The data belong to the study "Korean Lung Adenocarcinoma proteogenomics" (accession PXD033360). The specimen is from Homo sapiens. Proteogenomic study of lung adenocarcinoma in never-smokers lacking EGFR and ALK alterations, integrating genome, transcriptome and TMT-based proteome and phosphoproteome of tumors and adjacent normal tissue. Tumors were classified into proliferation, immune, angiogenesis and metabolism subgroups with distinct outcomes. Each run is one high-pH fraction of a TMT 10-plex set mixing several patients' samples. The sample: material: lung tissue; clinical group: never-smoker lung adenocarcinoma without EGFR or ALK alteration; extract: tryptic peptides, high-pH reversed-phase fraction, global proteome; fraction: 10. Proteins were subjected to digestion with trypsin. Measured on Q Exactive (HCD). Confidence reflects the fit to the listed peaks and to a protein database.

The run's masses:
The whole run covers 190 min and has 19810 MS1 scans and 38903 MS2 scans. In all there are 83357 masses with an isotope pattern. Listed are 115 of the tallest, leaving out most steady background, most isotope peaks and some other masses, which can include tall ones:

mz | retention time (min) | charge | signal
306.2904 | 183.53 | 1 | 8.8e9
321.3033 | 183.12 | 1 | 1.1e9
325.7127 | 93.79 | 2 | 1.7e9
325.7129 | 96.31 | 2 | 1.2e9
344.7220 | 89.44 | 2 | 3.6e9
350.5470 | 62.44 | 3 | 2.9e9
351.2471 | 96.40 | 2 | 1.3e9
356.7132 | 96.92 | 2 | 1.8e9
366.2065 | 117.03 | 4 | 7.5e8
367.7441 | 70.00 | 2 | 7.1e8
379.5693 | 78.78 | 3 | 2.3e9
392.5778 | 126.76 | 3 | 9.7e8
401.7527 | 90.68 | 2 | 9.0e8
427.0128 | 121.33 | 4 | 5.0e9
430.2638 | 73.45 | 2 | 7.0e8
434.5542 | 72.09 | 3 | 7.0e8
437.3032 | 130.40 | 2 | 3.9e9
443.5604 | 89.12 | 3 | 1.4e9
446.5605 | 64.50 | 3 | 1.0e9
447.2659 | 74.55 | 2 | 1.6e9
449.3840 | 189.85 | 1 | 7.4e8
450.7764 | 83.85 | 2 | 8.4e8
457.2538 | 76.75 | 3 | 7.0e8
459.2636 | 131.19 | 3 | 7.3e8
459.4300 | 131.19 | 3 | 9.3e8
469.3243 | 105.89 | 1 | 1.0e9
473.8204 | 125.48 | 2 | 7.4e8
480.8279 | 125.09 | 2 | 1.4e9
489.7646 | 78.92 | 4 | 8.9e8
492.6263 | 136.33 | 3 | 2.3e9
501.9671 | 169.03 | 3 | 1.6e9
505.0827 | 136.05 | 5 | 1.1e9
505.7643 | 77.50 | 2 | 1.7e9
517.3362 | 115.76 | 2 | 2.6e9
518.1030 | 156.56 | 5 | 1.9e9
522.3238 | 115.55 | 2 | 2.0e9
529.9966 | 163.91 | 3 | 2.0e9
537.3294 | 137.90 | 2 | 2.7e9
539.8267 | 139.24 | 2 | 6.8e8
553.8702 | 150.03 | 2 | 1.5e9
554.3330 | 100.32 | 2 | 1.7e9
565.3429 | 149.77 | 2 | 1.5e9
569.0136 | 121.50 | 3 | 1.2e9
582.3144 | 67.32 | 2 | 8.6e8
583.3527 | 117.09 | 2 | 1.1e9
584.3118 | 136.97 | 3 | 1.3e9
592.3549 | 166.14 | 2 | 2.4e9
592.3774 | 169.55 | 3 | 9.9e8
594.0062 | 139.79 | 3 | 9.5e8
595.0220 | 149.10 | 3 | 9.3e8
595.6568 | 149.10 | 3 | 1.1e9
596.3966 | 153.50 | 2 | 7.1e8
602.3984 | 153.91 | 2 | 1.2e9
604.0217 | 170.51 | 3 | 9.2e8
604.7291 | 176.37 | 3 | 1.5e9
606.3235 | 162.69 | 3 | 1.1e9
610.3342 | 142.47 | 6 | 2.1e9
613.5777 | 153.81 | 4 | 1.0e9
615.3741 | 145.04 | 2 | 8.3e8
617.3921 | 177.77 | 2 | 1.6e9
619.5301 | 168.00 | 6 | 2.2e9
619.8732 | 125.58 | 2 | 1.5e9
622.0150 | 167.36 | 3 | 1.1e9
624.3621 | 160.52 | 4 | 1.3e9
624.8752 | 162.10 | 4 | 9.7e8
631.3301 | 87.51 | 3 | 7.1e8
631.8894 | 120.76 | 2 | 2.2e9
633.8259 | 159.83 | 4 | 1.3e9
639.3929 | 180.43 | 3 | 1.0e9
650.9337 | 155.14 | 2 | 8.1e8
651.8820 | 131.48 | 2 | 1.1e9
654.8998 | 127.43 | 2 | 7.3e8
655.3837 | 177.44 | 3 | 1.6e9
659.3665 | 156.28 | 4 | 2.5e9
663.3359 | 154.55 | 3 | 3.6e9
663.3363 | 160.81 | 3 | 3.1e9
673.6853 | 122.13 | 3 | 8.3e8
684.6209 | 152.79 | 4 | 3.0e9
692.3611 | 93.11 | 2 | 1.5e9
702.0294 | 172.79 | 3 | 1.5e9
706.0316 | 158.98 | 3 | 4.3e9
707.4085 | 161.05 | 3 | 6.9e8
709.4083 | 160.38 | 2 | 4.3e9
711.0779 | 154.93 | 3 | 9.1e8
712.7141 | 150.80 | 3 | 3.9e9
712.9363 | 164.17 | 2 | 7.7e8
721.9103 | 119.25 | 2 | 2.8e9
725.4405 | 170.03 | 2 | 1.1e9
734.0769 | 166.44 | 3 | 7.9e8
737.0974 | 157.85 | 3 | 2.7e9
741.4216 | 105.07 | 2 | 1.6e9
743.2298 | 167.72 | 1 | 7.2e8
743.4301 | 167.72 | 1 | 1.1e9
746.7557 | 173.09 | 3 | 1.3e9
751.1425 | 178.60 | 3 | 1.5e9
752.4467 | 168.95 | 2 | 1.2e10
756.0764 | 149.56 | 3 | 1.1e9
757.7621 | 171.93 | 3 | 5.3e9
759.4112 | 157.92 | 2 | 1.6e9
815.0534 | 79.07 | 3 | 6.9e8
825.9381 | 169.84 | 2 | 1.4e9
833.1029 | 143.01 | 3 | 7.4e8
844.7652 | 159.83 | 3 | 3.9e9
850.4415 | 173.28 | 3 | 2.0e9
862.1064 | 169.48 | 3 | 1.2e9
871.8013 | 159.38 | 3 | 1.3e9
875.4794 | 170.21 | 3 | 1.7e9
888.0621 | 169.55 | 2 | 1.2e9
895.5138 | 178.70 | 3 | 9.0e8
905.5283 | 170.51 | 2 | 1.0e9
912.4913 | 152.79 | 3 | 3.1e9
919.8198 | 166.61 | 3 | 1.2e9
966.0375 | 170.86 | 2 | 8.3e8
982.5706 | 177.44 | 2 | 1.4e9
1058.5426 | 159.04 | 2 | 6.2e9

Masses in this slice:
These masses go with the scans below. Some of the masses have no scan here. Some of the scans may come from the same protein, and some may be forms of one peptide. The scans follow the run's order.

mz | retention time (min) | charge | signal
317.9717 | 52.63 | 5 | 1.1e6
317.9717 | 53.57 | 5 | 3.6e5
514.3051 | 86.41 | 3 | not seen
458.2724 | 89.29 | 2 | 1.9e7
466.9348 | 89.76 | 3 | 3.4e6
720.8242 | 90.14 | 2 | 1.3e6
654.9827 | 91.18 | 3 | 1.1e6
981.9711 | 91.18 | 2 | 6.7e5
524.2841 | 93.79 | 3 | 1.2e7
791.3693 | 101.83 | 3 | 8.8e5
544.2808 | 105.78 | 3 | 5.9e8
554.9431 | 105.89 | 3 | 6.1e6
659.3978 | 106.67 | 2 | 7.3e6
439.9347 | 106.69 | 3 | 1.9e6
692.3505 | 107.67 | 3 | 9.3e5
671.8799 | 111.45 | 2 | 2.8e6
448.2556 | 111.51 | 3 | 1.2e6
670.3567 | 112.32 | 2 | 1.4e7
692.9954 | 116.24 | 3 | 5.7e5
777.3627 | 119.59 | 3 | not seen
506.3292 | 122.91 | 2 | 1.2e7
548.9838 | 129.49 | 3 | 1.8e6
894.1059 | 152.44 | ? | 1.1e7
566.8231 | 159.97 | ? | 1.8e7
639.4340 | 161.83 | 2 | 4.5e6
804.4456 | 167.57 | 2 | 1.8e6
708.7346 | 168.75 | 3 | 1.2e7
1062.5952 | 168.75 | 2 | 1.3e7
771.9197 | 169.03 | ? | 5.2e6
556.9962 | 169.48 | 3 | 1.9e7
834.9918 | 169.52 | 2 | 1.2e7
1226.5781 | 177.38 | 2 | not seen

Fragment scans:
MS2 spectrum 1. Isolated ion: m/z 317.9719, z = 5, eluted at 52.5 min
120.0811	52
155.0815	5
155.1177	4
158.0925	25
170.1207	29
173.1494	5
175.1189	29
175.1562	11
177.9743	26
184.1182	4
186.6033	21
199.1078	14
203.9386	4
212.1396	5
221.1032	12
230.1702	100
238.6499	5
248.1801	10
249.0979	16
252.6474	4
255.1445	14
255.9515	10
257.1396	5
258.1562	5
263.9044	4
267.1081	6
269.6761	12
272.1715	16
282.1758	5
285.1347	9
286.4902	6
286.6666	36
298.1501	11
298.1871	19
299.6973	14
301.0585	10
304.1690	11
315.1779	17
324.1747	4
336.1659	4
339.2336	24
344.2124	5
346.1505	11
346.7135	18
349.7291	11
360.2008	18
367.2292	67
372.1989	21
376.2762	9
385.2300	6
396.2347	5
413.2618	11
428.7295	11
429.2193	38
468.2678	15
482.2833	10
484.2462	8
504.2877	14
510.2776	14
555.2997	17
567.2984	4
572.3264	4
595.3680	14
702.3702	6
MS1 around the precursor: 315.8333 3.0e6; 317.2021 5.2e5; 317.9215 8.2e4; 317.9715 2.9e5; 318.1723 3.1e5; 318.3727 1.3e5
Proposed sequence: (+229.16)-HHPEHFSGRPR, probability 99%
Matched peaks: 120.0811 is imm(F), 158.0925 is y1-NH3, 175.1189 is y1, 184.1182 is b1^2, 230.1702 is intact tag, 252.6474 is b2^2, 255.1445 is y2-NH3, 272.1715 is y2, 286.6666 is y5^2, 339.2336 is a1, 360.2008 is y6^2, 367.2292 is b1, 428.7295 is y7^2, 468.2678 is y4-NH3, 484.2462 is y8-H2O^2, 504.2877 is b2, 555.2997 is y5-NH3, 572.3264 is y5, 702.3702 is y6-NH3

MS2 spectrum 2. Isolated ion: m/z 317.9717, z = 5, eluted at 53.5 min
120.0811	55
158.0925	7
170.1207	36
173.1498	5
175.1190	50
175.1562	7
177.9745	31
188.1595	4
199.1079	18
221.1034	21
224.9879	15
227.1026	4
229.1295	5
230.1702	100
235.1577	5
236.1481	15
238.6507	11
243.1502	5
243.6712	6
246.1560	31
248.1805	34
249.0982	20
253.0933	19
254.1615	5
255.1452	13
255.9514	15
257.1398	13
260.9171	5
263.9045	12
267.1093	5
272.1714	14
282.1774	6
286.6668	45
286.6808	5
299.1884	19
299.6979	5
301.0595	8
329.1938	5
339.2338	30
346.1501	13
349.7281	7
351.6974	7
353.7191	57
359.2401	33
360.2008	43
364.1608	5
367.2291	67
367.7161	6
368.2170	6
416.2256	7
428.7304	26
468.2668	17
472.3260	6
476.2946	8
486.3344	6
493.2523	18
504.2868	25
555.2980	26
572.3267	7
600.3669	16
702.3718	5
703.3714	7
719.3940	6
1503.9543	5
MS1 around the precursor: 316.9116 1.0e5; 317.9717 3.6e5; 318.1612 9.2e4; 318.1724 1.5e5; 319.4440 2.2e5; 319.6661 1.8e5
Same precursor as scan 1. The peaks in common include that scan's b1, b2, y1, y2, y5, y5^2, y6^2 and y7^2.
Proposed sequence: (+229.16)-HHPEHFSGRPR, probability 99%
Matched peaks: 120.0811 is imm(F), 158.0925 is y1-NH3, 175.1190 is y1, 199.1079 is int PE-CO, 227.1026 is int PE, 230.1702 is intact tag, 243.1502 is y4^2, 249.0982 is int EH-H2O, 254.1615 is y2-H2O, 255.1452 is y2-NH3, 267.1093 is int EH, 272.1714 is y2, 286.6668 is y5^2, 339.2338 is a1, 346.1501 is int HPE-H2O, 360.2008 is y6^2, 364.1608 is int HPE, 367.2291 is b1, 428.7304 is y7^2, 468.2668 is y4-NH3, 476.2946 is a2, 493.2523 is y8^2, 504.2868 is b2, 555.2980 is y5-NH3, 572.3267 is y5, 702.3718 is y6-NH3, 719.3940 is y6

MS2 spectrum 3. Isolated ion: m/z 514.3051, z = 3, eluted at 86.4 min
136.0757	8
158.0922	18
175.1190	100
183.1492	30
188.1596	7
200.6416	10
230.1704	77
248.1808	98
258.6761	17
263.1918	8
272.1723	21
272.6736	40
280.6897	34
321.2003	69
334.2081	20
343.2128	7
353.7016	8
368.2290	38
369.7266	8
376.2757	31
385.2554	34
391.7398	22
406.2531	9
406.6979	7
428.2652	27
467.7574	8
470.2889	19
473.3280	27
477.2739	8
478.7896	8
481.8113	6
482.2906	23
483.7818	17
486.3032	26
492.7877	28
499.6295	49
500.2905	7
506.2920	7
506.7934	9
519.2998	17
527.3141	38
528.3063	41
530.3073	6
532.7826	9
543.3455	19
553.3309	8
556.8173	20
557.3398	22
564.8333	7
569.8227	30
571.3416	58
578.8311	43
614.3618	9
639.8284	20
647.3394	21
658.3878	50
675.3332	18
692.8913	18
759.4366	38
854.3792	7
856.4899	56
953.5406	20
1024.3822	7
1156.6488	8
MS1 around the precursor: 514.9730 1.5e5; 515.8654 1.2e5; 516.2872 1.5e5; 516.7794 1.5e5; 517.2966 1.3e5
Proposed sequence: (+229.16)-RTTPPTTATPIR, probability 99%
Matched peaks: 158.0922 is y1-NH3, 175.1190 is y1, 230.1704 is intact tag, 334.2081 is b4-H2O^2, 343.2128 is b4^2, 368.2290 is y3-NH3, 385.2554 is y3, 391.7398 is b5^2, 470.2889 is b2-NH3, 477.2739 is y9^2, 483.7818 is b7-H2O^2, 486.3032 is y4, 492.7877 is b7^2, 519.2998 is b8-H2O^2, 528.3063 is b8^2, 557.3398 is y5, 569.8227 is b9-H2O^2, 571.3416 is b3-NH3, 578.8311 is b9^2, 658.3878 is y6, 759.4366 is y7, 856.4899 is y8, 953.5406 is y9, 1156.6488 is b9

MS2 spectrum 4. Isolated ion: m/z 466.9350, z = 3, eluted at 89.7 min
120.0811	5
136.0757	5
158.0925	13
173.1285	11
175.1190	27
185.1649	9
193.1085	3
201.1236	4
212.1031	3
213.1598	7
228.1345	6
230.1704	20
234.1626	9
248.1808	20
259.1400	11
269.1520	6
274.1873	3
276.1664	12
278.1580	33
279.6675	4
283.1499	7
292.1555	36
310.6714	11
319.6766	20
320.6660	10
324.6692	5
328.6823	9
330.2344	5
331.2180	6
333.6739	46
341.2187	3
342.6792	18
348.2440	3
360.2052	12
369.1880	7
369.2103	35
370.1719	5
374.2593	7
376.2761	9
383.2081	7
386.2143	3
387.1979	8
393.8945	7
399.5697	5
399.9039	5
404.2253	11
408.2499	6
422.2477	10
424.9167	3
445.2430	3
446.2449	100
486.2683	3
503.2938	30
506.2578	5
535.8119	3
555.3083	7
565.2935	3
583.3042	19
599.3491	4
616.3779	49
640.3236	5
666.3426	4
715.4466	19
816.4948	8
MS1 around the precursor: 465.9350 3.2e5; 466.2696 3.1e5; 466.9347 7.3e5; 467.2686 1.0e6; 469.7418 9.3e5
Proposed sequence: (+229.16)-TDHTVLVQTR, probability 99%
Matched peaks: 158.0925 is y1-NH3, 173.1285 is int TV-CO, 175.1190 is y1, 185.1649 is int VL-CO, 201.1236 is int TV, 213.1598 is int VL, 228.1345 is int VQ, 230.1704 is intact tag, 259.1400 is y2-NH3, 276.1664 is y2, 283.1499 is b3-H2O^2, 292.1555 is b3^2, 331.2180 is b1, 333.6739 is b4-H2O^2, 341.2187 is int LVQ, 342.6792 is b4^2, 383.2081 is b5-H2O^2, 386.2143 is y3-H2O, 387.1979 is y3-NH3, 404.2253 is y3, 446.2449 is b2, 486.2683 is y4-NH3, 503.2938 is y4, 555.3083 is a3, 565.2935 is b3-H2O, 583.3042 is b3, 599.3491 is y5-NH3, 616.3779 is y5, 666.3426 is b4-H2O, 715.4466 is y6, 816.4948 is y7

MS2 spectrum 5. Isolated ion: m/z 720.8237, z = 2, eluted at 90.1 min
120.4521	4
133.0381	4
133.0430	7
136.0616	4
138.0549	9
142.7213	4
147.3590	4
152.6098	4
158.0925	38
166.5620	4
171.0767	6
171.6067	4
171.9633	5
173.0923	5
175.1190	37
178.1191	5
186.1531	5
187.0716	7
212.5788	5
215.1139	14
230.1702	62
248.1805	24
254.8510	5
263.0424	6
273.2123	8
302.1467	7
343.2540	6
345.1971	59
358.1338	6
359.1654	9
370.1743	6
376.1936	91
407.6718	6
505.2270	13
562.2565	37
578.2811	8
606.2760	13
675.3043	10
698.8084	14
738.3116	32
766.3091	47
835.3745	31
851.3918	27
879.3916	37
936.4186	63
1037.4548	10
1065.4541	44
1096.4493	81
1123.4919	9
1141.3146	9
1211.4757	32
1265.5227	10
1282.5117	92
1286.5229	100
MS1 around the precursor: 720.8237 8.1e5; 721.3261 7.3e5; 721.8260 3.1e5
Proposed sequence: (+229.16)-DC(+57.02)TC(+57.02)LGEGSGR, probability 99%
Matched peaks: 133.0430 is imm(C(cam)), 158.0925 is y1-NH3, 175.1190 is y1, 187.0716 is int GE, 215.1139 is y2-NH3, 230.1702 is intact tag, 302.1467 is y3-NH3, 345.1971 is b1, 359.1654 is y4-NH3, 376.1936 is y4, 505.2270 is b2, 562.2565 is y6, 578.2811 is a3, 606.2760 is b3, 738.3116 is a4, 766.3091 is b4, 835.3745 is y8, 851.3918 is a5, 879.3916 is b5, 936.4186 is b6, 1037.4548 is a7, 1065.4541 is b7, 1096.4493 is y10

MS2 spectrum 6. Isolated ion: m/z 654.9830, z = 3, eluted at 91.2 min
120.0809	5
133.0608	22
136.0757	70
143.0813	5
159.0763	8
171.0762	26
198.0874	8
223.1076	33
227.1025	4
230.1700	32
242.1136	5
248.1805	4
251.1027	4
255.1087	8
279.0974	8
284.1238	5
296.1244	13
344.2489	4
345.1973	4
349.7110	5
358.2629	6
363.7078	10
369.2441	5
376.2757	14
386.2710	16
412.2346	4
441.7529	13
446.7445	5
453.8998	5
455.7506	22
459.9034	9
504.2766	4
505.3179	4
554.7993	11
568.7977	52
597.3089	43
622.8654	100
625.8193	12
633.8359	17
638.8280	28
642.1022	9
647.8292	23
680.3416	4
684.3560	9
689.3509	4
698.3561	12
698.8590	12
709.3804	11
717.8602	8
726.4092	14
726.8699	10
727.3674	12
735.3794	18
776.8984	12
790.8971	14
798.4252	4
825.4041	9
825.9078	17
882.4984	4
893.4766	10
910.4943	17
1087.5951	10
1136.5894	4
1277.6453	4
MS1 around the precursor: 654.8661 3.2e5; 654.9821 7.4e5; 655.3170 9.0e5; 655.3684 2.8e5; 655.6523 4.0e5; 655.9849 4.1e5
Proposed sequence: (+229.16)-RPGGEPSPEGTTGQSYN, probability 99%
Matched peaks: 133.0608 is y1, 136.0757 is imm(Y), 159.0763 is int GT, 223.1076 is int SY-CO, 227.1025 is int EP, 230.1700 is intact tag, 251.1027 is int SY, 279.0974 is y2-NH3, 284.1238 is int GEP, 296.1244 is y2, 363.7078 is b5^2, 386.2710 is b1, 412.2346 is b6^2, 446.7445 is b7-H2O^2, 455.7506 is b7^2, 504.2766 is b8^2, 568.7977 is b9^2, 597.3089 is b10^2, 638.8280 is b11-H2O^2, 647.8292 is b11^2, 689.3509 is b12-H2O^2, 698.3561 is b12^2, 698.8590 is b12^2+i, 709.3804 is b5-NH3, 717.8602 is b13-H2O^2, 726.4092 is b5, 726.8699 is b13^2, 727.3674 is b13^2+i, 790.8971 is b14^2, 825.4041 is b15-H2O^2, 825.9078 is b15-H2O^2+i, 882.4984 is a7, 910.4943 is b7, 1136.5894 is b9

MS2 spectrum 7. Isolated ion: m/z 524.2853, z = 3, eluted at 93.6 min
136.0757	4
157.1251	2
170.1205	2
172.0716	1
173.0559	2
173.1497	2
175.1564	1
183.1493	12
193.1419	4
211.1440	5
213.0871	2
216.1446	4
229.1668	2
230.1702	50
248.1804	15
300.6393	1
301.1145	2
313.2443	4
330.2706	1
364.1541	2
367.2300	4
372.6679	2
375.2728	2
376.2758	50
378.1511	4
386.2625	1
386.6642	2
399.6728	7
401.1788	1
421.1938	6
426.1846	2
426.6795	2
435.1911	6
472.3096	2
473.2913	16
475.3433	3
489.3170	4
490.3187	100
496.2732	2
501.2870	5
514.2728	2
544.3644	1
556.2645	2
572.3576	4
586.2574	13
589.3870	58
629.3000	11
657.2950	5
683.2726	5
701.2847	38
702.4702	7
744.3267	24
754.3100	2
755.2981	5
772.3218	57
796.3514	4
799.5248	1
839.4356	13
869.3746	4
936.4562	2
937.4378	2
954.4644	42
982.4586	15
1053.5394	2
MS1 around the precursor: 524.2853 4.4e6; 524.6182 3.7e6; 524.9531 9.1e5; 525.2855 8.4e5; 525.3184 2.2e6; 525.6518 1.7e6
Proposed sequence: DGQERDAPIVNK(+229.16), probability 99%
Matched peaks: 173.0559 is b2, 183.1493 is int PI-CO, 211.1440 is int PI, 230.1702 is intact tag, 301.1145 is b3, 376.2758 is y1, 378.1511 is b7-NH3^2, 386.6642 is b7^2, 401.1788 is int ERD, 426.1846 is b8-H2O^2, 426.6795 is b8-NH3^2, 435.1911 is b8^2, 472.3096 is y2-H2O, 473.2913 is y2-NH3, 490.3187 is y2, 572.3576 is y3-NH3, 586.2574 is b5, 589.3870 is y3, 683.2726 is b6-H2O, 701.2847 is b6, 702.4702 is y4, 744.3267 is a7, 754.3100 is b7-H2O, 755.2981 is b7-NH3, 772.3218 is b7, 799.5248 is y5, 869.3746 is b8, 954.4644 is a9, 982.4586 is b9

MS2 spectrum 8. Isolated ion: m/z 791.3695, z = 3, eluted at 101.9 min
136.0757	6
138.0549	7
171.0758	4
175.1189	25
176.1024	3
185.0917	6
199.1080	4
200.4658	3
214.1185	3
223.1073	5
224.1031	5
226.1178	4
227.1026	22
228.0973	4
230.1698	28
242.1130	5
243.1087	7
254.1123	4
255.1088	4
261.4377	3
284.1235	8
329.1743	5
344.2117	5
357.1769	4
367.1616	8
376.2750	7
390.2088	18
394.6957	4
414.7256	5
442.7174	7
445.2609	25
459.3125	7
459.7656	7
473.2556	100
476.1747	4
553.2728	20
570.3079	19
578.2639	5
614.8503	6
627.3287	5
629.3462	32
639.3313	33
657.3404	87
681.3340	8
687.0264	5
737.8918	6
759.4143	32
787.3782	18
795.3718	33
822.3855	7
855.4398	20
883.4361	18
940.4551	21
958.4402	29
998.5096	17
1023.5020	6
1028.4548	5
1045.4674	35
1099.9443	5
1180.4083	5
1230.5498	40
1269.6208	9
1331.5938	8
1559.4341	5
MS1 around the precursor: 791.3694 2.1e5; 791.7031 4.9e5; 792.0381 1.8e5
Proposed sequence: (+229.16)-GGEPSPEGTTGQSYNQYSQR, probability 99%
Matched peaks: 136.0757 is imm(Y), 175.1189 is y1, 185.0917 is int PS, 199.1080 is int EP-CO, 227.1026 is int EP, 230.1698 is intact tag, 243.1087 is int NQ, 284.1235 is int GEP, 344.2117 is b2, 390.2088 is y3, 445.2609 is a3, 473.2556 is b3, 553.2728 is y4, 570.3079 is b4, 578.2639 is y9-H2O^2, 629.3462 is a5, 639.3313 is b5-H2O, 657.3404 is b5, 681.3340 is y5, 795.3718 is y6, 855.4398 is a7, 883.4361 is b7, 940.4551 is b8, 958.4402 is y7, 1023.5020 is b9-H2O, 1045.4674 is y8, 1230.5498 is y10, 1331.5938 is y11

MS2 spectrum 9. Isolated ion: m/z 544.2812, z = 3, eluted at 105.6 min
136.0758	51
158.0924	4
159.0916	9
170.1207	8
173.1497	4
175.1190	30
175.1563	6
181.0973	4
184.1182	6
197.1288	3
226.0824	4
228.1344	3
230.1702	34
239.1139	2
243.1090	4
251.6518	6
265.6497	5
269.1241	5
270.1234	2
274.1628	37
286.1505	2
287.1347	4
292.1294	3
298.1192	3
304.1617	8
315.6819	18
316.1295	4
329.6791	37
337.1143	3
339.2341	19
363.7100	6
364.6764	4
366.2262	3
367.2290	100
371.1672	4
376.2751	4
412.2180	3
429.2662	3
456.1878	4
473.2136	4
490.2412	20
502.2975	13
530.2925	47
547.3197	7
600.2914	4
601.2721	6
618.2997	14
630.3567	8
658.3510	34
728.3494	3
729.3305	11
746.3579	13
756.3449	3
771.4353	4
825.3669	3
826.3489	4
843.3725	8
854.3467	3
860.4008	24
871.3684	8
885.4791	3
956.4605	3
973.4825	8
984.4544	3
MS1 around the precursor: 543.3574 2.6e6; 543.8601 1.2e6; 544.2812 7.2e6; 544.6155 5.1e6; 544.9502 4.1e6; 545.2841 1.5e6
Proposed sequence: (+229.16)-HYQINQQWER, probability 99%
Matched peaks: 136.0758 is imm(Y), 158.0924 is y1-NH3, 159.0916 is imm(W), 175.1190 is y1, 184.1182 is b1^2, 228.1344 is int IN, 230.1702 is intact tag, 243.1090 is int NQ, 265.6497 is b2^2, 286.1505 is y2-H2O, 287.1347 is y2-NH3, 292.1294 is int YQ, 298.1192 is int WE-H2O, 304.1617 is y2, 316.1295 is int WE, 329.6791 is b3^2, 339.2341 is a1, 364.6764 is y5-H2O^2, 367.2290 is b1, 371.1672 is int NQQ, 473.2136 is y3-NH3, 490.2412 is y3, 502.2975 is a2, 530.2925 is b2, 600.2914 is y4-H2O, 601.2721 is y4-NH3, 618.2997 is y4, 630.3567 is a3, 658.3510 is b3, 728.3494 is y5-H2O, 729.3305 is y5-NH3, 746.3579 is y5, 771.4353 is b4, 843.3725 is y6-NH3, 860.4008 is y6, 885.4791 is b5, 956.4605 is y7-NH3, 973.4825 is y7

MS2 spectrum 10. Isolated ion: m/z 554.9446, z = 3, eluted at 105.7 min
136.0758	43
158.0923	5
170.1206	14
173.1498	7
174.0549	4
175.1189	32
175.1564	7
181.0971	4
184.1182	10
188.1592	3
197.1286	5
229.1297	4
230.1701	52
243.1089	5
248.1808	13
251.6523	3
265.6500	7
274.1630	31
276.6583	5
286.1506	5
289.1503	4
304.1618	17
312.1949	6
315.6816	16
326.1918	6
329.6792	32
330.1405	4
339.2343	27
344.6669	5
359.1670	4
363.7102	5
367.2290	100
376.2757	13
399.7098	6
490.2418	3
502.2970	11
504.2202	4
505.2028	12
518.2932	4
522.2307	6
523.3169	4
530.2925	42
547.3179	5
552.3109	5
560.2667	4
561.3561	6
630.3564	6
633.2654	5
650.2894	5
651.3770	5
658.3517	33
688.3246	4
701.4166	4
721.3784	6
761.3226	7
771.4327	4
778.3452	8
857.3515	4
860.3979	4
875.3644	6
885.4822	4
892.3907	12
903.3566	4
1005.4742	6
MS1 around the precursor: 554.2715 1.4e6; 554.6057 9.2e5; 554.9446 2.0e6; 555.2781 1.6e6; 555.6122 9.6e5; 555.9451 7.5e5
Against scan 9, this peptide measures about 31.99 Da heavier. The peaks in common include scan 9's b2, b2^2, b3, b3^2, b4, b5, y1 and y2. Moved by the same mass: that scan's y3 to 522.2307, y4 to 650.2894, y5 to 778.3452, y6 to 892.3907, y7 to 1005.4742.
Proposed sequence: (+229.16)-HYQINQQW(+31.99)ER, probability 90%
Matched peaks: 136.0758 is imm(Y), 158.0923 is y1-NH3, 175.1189 is y1, 184.1182 is b1^2, 230.1701 is intact tag, 243.1089 is int NQ, 265.6500 is b2^2, 286.1506 is y2-H2O, 304.1618 is y2, 329.6792 is b3^2, 339.2343 is a1, 367.2290 is b1, 502.2970 is a2, 504.2202 is y3-H2O, 505.2028 is y3-NH3, 522.2307 is y3, 530.2925 is b2, 630.3564 is a3, 633.2654 is y4-NH3, 650.2894 is y4, 658.3517 is b3, 761.3226 is y5-NH3, 771.4327 is b4, 778.3452 is y5, 875.3644 is y6-NH3, 885.4822 is b5, 892.3907 is y6, 1005.4742 is y7

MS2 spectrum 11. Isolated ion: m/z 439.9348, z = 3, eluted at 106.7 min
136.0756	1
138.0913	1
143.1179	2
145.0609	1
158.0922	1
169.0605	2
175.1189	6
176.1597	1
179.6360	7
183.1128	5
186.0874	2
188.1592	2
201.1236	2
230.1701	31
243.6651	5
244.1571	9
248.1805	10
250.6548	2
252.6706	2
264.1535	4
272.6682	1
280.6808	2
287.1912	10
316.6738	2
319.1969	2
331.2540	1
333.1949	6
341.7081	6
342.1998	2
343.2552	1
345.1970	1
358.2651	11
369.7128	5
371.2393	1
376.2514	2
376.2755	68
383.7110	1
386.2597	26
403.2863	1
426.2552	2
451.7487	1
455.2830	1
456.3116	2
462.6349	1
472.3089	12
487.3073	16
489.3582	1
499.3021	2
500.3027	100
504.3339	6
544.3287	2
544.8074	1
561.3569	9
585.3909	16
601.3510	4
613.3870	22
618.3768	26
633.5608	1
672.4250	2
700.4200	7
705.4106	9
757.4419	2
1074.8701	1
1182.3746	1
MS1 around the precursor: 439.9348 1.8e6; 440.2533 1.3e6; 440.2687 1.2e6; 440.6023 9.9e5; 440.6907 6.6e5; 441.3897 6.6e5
Proposed sequence: (+229.16)-GVNLSGGQK(+229.16), probability 99%
Matched peaks: 145.0609 is int SG, 158.0922 is int GQ-CO, 183.1128 is int LS-H2O, 186.0874 is int GQ, 201.1236 is int LS, 230.1701 is intact tag, 244.1571 is y2-NH3^2, 252.6706 is y2^2, 272.6682 is y3-NH3^2, 287.1912 is b1, 358.2651 is a2, 376.2755 is y1, 386.2597 is b2, 472.3089 is a3, 487.3073 is y2-NH3, 500.3027 is b3, 504.3339 is y2, 544.3287 is y3-NH3, 561.3569 is y3, 585.3909 is a4, 601.3510 is y4-NH3, 613.3870 is b4, 618.3768 is y4, 672.4250 is a5, 700.4200 is b5, 705.4106 is y5, 757.4419 is b6

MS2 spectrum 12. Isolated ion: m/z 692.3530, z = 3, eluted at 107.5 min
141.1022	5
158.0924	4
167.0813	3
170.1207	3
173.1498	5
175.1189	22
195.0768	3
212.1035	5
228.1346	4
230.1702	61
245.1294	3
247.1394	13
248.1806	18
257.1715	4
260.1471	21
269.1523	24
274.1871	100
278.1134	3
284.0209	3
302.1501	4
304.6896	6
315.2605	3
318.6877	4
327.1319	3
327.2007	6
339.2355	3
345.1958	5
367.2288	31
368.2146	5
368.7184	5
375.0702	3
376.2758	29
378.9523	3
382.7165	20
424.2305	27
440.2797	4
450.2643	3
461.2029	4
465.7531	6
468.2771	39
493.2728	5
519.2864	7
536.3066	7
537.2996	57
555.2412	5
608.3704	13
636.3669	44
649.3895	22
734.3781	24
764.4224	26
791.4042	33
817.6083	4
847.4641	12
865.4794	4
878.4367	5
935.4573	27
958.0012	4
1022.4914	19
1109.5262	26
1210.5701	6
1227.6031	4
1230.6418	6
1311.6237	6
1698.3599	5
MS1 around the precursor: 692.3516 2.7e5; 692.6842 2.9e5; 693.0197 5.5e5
Proposed sequence: (+229.16)-HTS(-18.01)VQTTSSGSGPFTDVR, probability 85%; or (+229.16)-HT(-18.01)SVQTTSSGSGPFTDVR, probability 5%
The doubt is over which residue is modified.
Matched peaks, assuming the first: 158.0924 is y1-NH3, 175.1189 is y1, 228.1346 is int VQ, 230.1702 is intact tag, 245.1294 is int PF, 260.1471 is b3-H2O^2, 269.1523 is b3^2, 274.1871 is y2, 302.1501 is int GPF, 318.6877 is b4^2, 339.2355 is a1, 367.2288 is b1, 382.7165 is b5^2, 424.2305 is b6-H2O^2, 440.2797 is a2, 450.2643 is b2-H2O, 461.2029 is int PFTD, 468.2771 is b2, 519.2864 is b3-H2O, 537.2996 is b3, 608.3704 is a4, 636.3669 is b4, 734.3781 is y6, 764.4224 is b5, 791.4042 is y7, 847.4641 is b6-H2O, 865.4794 is b6, 878.4367 is y8, 935.4573 is y9, 1022.4914 is y10, 1109.5262 is y11, 1210.5701 is y12, 1311.6237 is y13

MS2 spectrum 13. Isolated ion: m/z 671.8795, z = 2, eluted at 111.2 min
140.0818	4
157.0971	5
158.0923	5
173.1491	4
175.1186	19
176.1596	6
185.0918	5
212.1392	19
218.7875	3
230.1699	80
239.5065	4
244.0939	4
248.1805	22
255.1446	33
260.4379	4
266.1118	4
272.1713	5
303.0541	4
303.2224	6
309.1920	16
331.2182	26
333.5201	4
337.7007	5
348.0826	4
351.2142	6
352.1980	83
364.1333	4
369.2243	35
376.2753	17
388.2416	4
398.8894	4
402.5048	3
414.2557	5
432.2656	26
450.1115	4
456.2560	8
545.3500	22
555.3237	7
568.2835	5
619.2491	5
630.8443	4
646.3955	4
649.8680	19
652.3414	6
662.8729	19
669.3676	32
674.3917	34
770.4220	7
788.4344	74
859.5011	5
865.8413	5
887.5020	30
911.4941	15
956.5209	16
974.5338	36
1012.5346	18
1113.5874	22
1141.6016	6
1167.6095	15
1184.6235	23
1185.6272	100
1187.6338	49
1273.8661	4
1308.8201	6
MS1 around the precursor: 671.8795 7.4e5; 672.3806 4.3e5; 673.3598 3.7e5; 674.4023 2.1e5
Proposed sequence: (+229.16)-TTLENVSPPR, probability 99%
Matched peaks: 157.0971 is int SP-CO, 158.0923 is y1-NH3, 175.1186 is y1, 185.0918 is int SP, 230.1699 is intact tag, 244.0939 is int EN, 255.1446 is y2-NH3, 272.1713 is y2, 303.2224 is a1, 331.2182 is b1, 351.2142 is y3-H2O, 352.1980 is y3-NH3, 369.2243 is y3, 414.2557 is b2-H2O, 432.2656 is b2, 456.2560 is y4, 545.3500 is b3, 555.3237 is y5, 646.3955 is a4, 652.3414 is y6-NH3, 662.8729 is prec-H2O^2, 669.3676 is y6, 674.3917 is b4, 770.4220 is b5-H2O, 788.4344 is b5, 887.5020 is b6, 911.4941 is y8, 956.5209 is b7-H2O, 974.5338 is b7, 1012.5346 is y9

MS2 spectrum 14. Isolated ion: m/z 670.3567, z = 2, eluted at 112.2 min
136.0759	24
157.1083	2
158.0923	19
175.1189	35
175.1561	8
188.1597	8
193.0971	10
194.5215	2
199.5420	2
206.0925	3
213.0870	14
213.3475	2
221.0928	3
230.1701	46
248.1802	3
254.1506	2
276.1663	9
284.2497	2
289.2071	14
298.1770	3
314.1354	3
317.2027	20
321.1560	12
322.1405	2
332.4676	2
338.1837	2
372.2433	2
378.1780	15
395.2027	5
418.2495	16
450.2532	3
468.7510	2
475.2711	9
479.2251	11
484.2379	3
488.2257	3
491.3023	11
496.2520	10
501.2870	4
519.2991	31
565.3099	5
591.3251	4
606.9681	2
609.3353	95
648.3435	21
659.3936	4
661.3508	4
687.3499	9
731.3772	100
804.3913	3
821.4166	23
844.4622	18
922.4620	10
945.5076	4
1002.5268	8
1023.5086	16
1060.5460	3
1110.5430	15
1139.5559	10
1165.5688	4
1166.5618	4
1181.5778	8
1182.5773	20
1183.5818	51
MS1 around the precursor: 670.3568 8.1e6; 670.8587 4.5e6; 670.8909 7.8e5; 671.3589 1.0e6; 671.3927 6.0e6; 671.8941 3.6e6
Proposed sequence: (+229.16)-STTPDITGYR, probability 99%
Matched peaks: 136.0759 is imm(Y), 157.1083 is y1-H2O, 158.0923 is y1-NH3, 175.1189 is y1, 193.0971 is int GY-CO, 213.0870 is int PD, 221.0928 is int GY, 230.1701 is intact tag, 289.2071 is a1, 314.1354 is int TPD, 317.2027 is b1, 321.1560 is y2-NH3, 322.1405 is int TGY, 338.1837 is y2, 378.1780 is y3-NH3, 395.2027 is y3, 418.2495 is b2, 479.2251 is y4-NH3, 484.2379 is int PDITG, 491.3023 is a3, 496.2520 is y4, 501.2870 is b3-H2O, 519.2991 is b3, 591.3251 is y5-H2O, 609.3353 is y5, 661.3508 is prec-H2O^2, 731.3772 is b5, 804.3913 is y7-NH3, 821.4166 is y7, 844.4622 is b6, 922.4620 is y8, 945.5076 is b7, 1002.5268 is b8, 1023.5086 is y9

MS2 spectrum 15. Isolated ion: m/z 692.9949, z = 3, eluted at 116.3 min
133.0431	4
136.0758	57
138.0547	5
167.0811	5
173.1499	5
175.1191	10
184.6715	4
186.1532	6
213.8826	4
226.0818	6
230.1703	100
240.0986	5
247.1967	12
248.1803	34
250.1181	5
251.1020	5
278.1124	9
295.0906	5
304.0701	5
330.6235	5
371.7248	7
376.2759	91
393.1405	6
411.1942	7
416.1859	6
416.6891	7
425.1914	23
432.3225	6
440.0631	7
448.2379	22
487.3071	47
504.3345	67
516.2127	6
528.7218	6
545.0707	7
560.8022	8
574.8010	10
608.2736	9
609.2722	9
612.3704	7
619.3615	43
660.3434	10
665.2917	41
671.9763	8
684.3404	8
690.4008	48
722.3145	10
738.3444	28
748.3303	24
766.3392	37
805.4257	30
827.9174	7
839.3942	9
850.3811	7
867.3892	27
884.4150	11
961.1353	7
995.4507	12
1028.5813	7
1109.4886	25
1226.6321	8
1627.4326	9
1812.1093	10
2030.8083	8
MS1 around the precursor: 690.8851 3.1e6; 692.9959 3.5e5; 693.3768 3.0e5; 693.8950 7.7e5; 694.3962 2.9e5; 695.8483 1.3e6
Proposed sequence: (+229.16)-W(+31.99)C(+57.02)GTTQNYDADQK(+229.16), probability 90%
Matched peaks: 133.0431 is imm(C(cam)), 136.0758 is imm(Y), 230.1703 is intact tag, 250.1181 is int NY-CO, 278.1124 is int NY, 376.2759 is y1, 393.1405 is int NYD, 448.2379 is b1, 487.3071 is y2-NH3, 504.3345 is y2, 608.2736 is b2, 619.3615 is y3, 665.2917 is b3, 690.4008 is y4, 738.3444 is a4, 748.3303 is b4-H2O, 766.3392 is b4, 805.4257 is y5, 839.3942 is a5, 867.3892 is b5, 995.4507 is b6, 1109.4886 is b7

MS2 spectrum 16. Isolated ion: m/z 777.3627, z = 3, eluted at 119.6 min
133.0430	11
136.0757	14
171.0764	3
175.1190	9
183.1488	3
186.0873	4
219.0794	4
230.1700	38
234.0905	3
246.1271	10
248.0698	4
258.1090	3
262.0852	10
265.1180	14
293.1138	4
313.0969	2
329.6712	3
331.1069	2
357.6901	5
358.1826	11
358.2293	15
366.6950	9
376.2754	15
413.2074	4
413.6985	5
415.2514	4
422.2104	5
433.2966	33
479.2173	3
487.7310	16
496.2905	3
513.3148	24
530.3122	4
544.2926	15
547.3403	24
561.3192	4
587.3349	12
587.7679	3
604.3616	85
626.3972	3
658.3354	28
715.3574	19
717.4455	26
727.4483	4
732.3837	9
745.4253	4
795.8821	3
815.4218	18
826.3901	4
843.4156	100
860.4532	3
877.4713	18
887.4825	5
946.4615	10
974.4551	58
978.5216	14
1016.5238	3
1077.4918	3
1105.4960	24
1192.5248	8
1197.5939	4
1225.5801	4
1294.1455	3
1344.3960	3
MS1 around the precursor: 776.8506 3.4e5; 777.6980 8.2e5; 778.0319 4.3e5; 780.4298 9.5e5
Proposed sequence: (+229.16)-QGENGQMMSC(+57.02)TC(+57.02)LGNGK(+229.16), probability 99%
Matched peaks: 133.0430 is imm(C(cam)), 186.0873 is int GQ, 219.0794 is int MS, 230.1700 is intact tag, 234.0905 is int C(+57.02)T-CO, 248.0698 is int SC(+57.02), 262.0852 is int C(+57.02)T, 358.2293 is b1, 376.2754 is y1, 415.2514 is b2, 433.2966 is y2, 530.3122 is y3-NH3, 544.2926 is b3, 547.3403 is y3, 587.3349 is y4-NH3, 604.3616 is y4, 658.3354 is b4, 715.3574 is b5, 717.4455 is y5, 815.4218 is a6, 826.3901 is b6-NH3, 843.4156 is b6, 860.4532 is y6-NH3, 877.4713 is y6, 946.4615 is a7, 974.4551 is b7, 978.5216 is y7, 1105.4960 is b8, 1192.5248 is b9, 1225.5801 is y9

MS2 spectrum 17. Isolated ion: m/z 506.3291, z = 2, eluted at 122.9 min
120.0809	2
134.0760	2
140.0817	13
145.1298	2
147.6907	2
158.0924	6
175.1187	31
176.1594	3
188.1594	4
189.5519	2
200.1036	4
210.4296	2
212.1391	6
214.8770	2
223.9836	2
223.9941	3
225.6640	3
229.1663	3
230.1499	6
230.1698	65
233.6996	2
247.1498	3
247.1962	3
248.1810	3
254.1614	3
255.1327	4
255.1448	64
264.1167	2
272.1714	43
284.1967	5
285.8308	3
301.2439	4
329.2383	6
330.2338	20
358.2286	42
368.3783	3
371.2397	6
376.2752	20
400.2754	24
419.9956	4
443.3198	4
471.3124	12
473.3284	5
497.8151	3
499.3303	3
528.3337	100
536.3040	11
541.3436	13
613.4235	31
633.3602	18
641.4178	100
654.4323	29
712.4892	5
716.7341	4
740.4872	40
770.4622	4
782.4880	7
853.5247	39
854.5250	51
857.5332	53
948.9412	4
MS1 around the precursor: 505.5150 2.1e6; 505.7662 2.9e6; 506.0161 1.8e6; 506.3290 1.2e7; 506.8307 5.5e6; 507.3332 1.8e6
Proposed sequence: (+229.16)-QLGLVPR, probability 99%
Matched peaks: 158.0924 is y1-NH3, 175.1187 is y1, 230.1698 is intact tag, 254.1614 is y2-H2O, 255.1448 is y2-NH3, 272.1714 is y2, 284.1967 is int LGL, 330.2338 is a1, 358.2286 is b1, 371.2397 is y3, 443.3198 is a2, 471.3124 is b2, 497.8151 is prec-NH3^2, 528.3337 is b3, 541.3436 is y5, 613.4235 is a4, 641.4178 is b4, 654.4323 is y6, 712.4892 is a5, 740.4872 is b5

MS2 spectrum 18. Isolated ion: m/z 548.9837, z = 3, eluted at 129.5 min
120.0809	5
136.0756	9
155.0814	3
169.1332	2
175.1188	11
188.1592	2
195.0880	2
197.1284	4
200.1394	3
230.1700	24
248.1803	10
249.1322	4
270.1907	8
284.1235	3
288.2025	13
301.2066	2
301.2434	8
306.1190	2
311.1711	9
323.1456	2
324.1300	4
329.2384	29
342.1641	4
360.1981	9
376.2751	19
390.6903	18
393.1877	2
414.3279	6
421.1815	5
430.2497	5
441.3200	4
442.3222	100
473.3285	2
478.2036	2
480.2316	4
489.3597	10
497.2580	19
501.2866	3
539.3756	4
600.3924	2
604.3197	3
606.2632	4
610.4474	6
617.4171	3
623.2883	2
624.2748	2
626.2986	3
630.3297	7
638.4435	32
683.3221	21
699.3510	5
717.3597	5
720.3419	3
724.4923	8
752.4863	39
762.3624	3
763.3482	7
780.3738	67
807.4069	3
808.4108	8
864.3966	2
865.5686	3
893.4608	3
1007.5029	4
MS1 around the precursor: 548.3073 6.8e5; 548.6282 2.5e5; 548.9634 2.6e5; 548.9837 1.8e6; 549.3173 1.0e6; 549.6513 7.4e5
Proposed sequence: (+229.16)-VIPVNLPGEHGQR, probability 99%
Matched peaks: 155.0814 is int PG, 169.1332 is int PV-CO, 175.1188 is y1, 195.0880 is int HG, 197.1284 is int PV, 230.1700 is intact tag, 249.1322 is y4^2, 284.1235 is int PGE, 301.2434 is a1, 306.1190 is int GEH-H2O, 311.1711 is int PVN, 323.1456 is int HGQ, 324.1300 is int GEH, 329.2384 is b1, 342.1641 is y6^2, 360.1981 is y3, 390.6903 is y7^2, 414.3279 is a2, 421.1815 is int PGEH, 442.3222 is b2, 478.2036 is int PGEHG, 480.2316 is y4-NH3, 497.2580 is y4, 539.3756 is b3, 606.2632 is int PGEHGQ, 610.4474 is a4, 626.2986 is y5, 638.4435 is b4, 683.3221 is y6, 724.4923 is a5, 752.4863 is b5, 762.3624 is y7-H2O, 763.3482 is y7-NH3, 780.3738 is y7, 865.5686 is b6, 893.4608 is y8, 1007.5029 is y9

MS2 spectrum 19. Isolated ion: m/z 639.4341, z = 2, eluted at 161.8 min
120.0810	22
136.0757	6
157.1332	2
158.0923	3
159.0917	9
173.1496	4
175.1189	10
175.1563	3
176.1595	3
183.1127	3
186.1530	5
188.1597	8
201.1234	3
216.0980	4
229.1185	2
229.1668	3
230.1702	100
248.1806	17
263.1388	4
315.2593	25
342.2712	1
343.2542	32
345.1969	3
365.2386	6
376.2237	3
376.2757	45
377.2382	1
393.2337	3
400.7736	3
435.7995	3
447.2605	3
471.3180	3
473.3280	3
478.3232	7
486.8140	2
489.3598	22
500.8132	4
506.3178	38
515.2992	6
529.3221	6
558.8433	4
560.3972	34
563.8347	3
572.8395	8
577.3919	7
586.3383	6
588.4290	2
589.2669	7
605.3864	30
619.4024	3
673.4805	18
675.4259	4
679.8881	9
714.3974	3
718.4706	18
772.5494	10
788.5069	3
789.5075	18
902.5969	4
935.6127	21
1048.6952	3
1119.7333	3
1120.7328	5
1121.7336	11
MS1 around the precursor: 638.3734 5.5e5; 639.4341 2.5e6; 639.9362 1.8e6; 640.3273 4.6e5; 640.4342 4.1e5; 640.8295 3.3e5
Proposed sequence: (+229.16)-IYVIALK(+229.16), probability 99%
Matched peaks: 136.0757 is imm(Y), 230.1702 is intact tag, 263.1388 is int YV, 315.2593 is a1, 343.2542 is b1, 376.2237 is int YVI, 376.2757 is y1, 447.2605 is int YVIA, 478.3232 is a2, 489.3598 is y2, 506.3178 is b2, 560.3972 is y3, 577.3919 is a3, 605.3864 is b3, 673.4805 is y4, 718.4706 is b4, 772.5494 is y5, 789.5075 is b5, 902.5969 is b6, 935.6127 is y6

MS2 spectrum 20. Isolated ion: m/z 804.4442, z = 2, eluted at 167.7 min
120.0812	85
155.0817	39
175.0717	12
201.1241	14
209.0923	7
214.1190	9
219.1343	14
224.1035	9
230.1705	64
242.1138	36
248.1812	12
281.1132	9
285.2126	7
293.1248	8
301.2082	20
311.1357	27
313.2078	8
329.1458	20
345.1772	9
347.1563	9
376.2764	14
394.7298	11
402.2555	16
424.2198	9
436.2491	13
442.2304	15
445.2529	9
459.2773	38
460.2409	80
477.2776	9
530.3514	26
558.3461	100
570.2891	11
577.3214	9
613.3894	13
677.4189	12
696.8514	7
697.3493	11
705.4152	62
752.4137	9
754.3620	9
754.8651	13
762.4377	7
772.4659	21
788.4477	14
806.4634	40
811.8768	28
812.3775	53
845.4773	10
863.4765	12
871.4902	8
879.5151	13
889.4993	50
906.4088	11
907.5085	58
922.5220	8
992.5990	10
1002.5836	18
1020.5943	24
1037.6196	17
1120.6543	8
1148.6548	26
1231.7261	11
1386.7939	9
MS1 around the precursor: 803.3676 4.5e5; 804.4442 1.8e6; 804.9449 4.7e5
Proposed sequence: (+229.16)-ATGVFTTLQPGSSI, probability 99%
Matched peaks: 120.0812 is imm(F), 155.0817 is int PG, 175.0717 is int SS, 201.1241 is y2-H2O, 219.1343 is y2, 224.1035 is int PGS-H2O, 230.1705 is intact tag, 242.1138 is int PGS, 301.2082 is b1, 329.1458 is int PGSS, 345.1772 is y4-H2O, 402.2555 is b2, 442.2304 is y5-H2O, 459.2773 is b3, 460.2409 is y5, 530.3514 is a4, 558.3461 is b4, 570.2891 is y6-H2O, 677.4189 is a5, 705.4152 is b5, 788.4477 is b6-H2O, 806.4634 is b6, 879.5151 is a7, 889.4993 is b7-H2O, 907.5085 is b7, 992.5990 is a8, 1002.5836 is b8-H2O, 1020.5943 is b8, 1120.6543 is a9, 1148.6548 is b9

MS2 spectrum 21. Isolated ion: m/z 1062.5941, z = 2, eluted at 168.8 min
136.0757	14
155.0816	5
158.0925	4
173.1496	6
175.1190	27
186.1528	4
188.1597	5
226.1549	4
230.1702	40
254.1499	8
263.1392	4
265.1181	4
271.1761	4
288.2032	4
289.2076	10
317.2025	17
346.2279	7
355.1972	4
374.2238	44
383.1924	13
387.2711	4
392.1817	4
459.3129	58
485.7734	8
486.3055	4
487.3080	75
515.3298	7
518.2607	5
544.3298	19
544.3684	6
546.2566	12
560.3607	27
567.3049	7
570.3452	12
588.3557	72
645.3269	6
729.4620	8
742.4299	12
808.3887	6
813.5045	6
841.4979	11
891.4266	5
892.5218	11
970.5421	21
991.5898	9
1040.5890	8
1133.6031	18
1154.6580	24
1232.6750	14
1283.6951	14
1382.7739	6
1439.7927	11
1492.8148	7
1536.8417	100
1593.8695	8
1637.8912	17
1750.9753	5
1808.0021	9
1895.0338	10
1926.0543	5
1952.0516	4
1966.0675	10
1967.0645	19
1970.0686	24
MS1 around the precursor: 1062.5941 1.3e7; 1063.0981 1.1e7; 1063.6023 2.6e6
Proposed sequence: (+229.16)-SGLTPGVEYVYTIQVLR, probability 99%
Matched peaks: 136.0757 is imm(Y), 155.0816 is int PG, 158.0925 is y1-NH3, 175.1190 is y1, 230.1702 is intact tag, 254.1499 is int PGV, 263.1392 is int YV, 265.1181 is int YT, 271.1761 is y2-NH3, 288.2032 is y2, 289.2076 is a1, 317.2025 is b1, 346.2279 is a2, 355.1972 is int TPGV, 374.2238 is b2, 383.1924 is int PGVE, 387.2711 is y3, 392.1817 is int VEY, 459.3129 is a3, 487.3080 is b3, 515.3298 is y4, 546.2566 is int PGVEY, 560.3607 is a4, 570.3452 is b4-H2O, 588.3557 is b4, 645.3269 is int PGVEYV, 729.4620 is y6, 742.4299 is b6, 813.5045 is a7, 841.4979 is b7, 892.5218 is y7, 970.5421 is b8, 991.5898 is y8, 1133.6031 is b9, 1154.6580 is y9, 1232.6750 is b10, 1283.6951 is y10, 1382.7739 is y11, 1439.7927 is y12, 1536.8417 is y13, 1637.8912 is y14, 1750.9753 is y15, 1808.0021 is y16

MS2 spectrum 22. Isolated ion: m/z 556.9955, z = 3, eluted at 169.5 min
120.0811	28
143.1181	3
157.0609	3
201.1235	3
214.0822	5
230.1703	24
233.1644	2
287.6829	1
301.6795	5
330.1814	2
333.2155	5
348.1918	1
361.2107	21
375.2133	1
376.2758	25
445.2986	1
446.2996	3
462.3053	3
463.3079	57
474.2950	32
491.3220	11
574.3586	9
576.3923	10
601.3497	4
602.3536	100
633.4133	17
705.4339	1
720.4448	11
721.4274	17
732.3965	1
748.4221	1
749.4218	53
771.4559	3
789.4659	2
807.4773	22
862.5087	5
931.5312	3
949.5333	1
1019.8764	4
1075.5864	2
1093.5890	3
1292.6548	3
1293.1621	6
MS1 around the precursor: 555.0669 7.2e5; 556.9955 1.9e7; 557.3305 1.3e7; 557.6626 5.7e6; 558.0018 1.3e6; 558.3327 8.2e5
Proposed sequence: (+229.16)-MLQFISSGLSK(+229.16), probability 99%
Matched peaks: 120.0811 is imm(F), 201.1235 is int IS, 230.1703 is intact tag, 330.1814 is int FIS-H2O, 333.2155 is a1, 348.1918 is int FIS, 361.2107 is b1, 376.2758 is y1, 445.2986 is y2-H2O, 446.2996 is a2, 463.3079 is y2, 474.2950 is b2, 574.3586 is a3, 576.3923 is y3, 602.3536 is b3, 633.4133 is y4, 720.4448 is y5, 721.4274 is a4, 732.3965 is b4-NH3, 749.4218 is b4, 789.4659 is y6-H2O, 807.4773 is y6, 862.5087 is b5, 931.5312 is b6-H2O, 949.5333 is b6, 1075.5864 is b8-H2O, 1093.5890 is b8

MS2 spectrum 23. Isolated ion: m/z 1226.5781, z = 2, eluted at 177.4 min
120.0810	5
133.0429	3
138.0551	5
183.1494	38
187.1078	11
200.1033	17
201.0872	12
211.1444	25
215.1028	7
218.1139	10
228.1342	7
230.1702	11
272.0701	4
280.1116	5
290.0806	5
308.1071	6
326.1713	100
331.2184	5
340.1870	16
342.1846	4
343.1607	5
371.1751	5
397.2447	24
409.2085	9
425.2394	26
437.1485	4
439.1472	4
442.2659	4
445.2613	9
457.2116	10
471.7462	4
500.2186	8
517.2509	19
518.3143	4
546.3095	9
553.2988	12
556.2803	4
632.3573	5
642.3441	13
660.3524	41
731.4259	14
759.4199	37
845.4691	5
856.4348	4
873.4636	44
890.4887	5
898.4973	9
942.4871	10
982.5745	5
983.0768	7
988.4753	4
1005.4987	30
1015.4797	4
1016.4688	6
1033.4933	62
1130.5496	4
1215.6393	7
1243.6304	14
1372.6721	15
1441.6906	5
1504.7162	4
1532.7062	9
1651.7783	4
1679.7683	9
Proposed sequence: (+229.16)-TNTNVNC(+57.02)PIEC(+57.02)FMPLDVQA, probability 99%
Matched peaks: 120.0810 is imm(F), 133.0429 is imm(C(cam)), 200.1033 is y2-H2O, 201.0872 is y2-NH3, 218.1139 is y2, 230.1702 is intact tag, 326.1713 is int PLD, 331.2184 is b1, 340.1870 is int PIE, 342.1846 is int MPL, 343.1607 is int DVQ, 371.1751 is int C(+57.02)PI, 425.2394 is int PLDV, 437.1485 is int EC(+57.02)F, 439.1472 is int C(+57.02)FM, 445.2613 is b2, 457.2116 is int MPLD, 500.2186 is int C(+57.02)PIE, 518.3143 is a3, 546.3095 is b3, 553.2988 is int PLDVQ, 632.3573 is a4, 642.3441 is y6, 660.3524 is b4, 731.4259 is a5, 759.4199 is b5, 845.4691 is a6, 856.4348 is b6-NH3, 873.4636 is b6, 1005.4987 is a7, 1015.4797 is b7-H2O, 1016.4688 is b7-NH3, 1033.4933 is b7, 1130.5496 is b8, 1215.6393 is a9, 1243.6304 is b9, 1372.6721 is b10, 1504.7162 is a11, 1532.7062 is b11, 1651.7783 is a12, 1679.7683 is b12

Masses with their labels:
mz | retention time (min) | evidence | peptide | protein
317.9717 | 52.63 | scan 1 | (+229.16)-HHPEHFSGRPR | FN1
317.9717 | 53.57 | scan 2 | (+229.16)-HHPEHFSGRPR | FN1
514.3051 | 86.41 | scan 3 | (+229.16)-RTTPPTTATPIR | FN1
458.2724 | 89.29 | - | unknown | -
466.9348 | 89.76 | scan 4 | (+229.16)-TDHTVLVQTR | FN1
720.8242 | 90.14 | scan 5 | (+229.16)-DC(+57.02)TC(+57.02)LGEGSGR | FN1
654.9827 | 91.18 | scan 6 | (+229.16)-RPGGEPSPEGTTGQSYN | FN1
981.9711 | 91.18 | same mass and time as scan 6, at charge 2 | (+229.16)-RPGGEPSPEGTTGQSYN | FN1
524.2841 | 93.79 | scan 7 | DGQERDAPIVNK(+229.16) | FN1
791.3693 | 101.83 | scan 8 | (+229.16)-GGEPSPEGTTGQSYNQYSQR | FN1
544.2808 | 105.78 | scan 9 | (+229.16)-HYQINQQWER | FN1
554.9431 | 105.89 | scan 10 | (+229.16)-HYQINQQW(+31.99)ER | FN1
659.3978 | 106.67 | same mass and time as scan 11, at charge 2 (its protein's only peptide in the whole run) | (+229.16)-GVNLSGGQK(+229.16) | ABCC1 (rests on one peptide)
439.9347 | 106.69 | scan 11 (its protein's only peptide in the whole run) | (+229.16)-GVNLSGGQK(+229.16) | ABCC1 (rests on one peptide)
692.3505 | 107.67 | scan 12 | (+229.16)-HTS(-18.01)VQTTSSGSGPFTDVR (site uncertain) | FN1
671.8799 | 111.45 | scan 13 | (+229.16)-TTLENVSPPR | FN1
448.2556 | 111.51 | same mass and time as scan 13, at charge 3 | (+229.16)-TTLENVSPPR | FN1
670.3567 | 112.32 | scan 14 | (+229.16)-STTPDITGYR | FN1
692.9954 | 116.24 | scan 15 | (+229.16)-W(+31.99)C(+57.02)GTTQNYDADQK(+229.16) | FN1
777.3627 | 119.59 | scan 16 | (+229.16)-QGENGQMMSC(+57.02)TC(+57.02)LGNGK(+229.16) | FN1
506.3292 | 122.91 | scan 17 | (+229.16)-QLGLVPR | NUP98 (or a close relative)
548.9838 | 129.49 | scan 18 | (+229.16)-VIPVNLPGEHGQR | FN1
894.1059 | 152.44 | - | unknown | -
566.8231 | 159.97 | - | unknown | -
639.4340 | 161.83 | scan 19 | (+229.16)-IYVIALK(+229.16) | FN1
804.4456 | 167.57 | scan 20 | (+229.16)-ATGVFTTLQPGSSI | FN1
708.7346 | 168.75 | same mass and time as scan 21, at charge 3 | (+229.16)-SGLTPGVEYVYTIQVLR | FN1
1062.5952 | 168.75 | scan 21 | (+229.16)-SGLTPGVEYVYTIQVLR | FN1
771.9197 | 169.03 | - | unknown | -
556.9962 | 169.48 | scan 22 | (+229.16)-MLQFISSGLSK(+229.16) | ACO2
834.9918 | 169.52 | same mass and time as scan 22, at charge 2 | (+229.16)-MLQFISSGLSK(+229.16) | ACO2
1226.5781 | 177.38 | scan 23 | (+229.16)-TNTNVNC(+57.02)PIEC(+57.02)FMPLDVQA | FN1

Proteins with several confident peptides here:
- Scans 1, 2, 3, 4, 5, 6, 7, 8, 9, 10, 12, 13, 14, 15, 16, 18, 19, 20, 21 and 23: 18 peptides of Fibronectin (FN1, P02751). These scans cover residues 58-67, 212-222, 273-290, 402-411, 445-457, 941-953, 1078-1091, 1141-1169, 1198-1207, 1483-1493, 1900-1909, 2062-2068, 2150-2161, 2358-2374, 2426-2447 and 2452-2470 of its 2477 residues.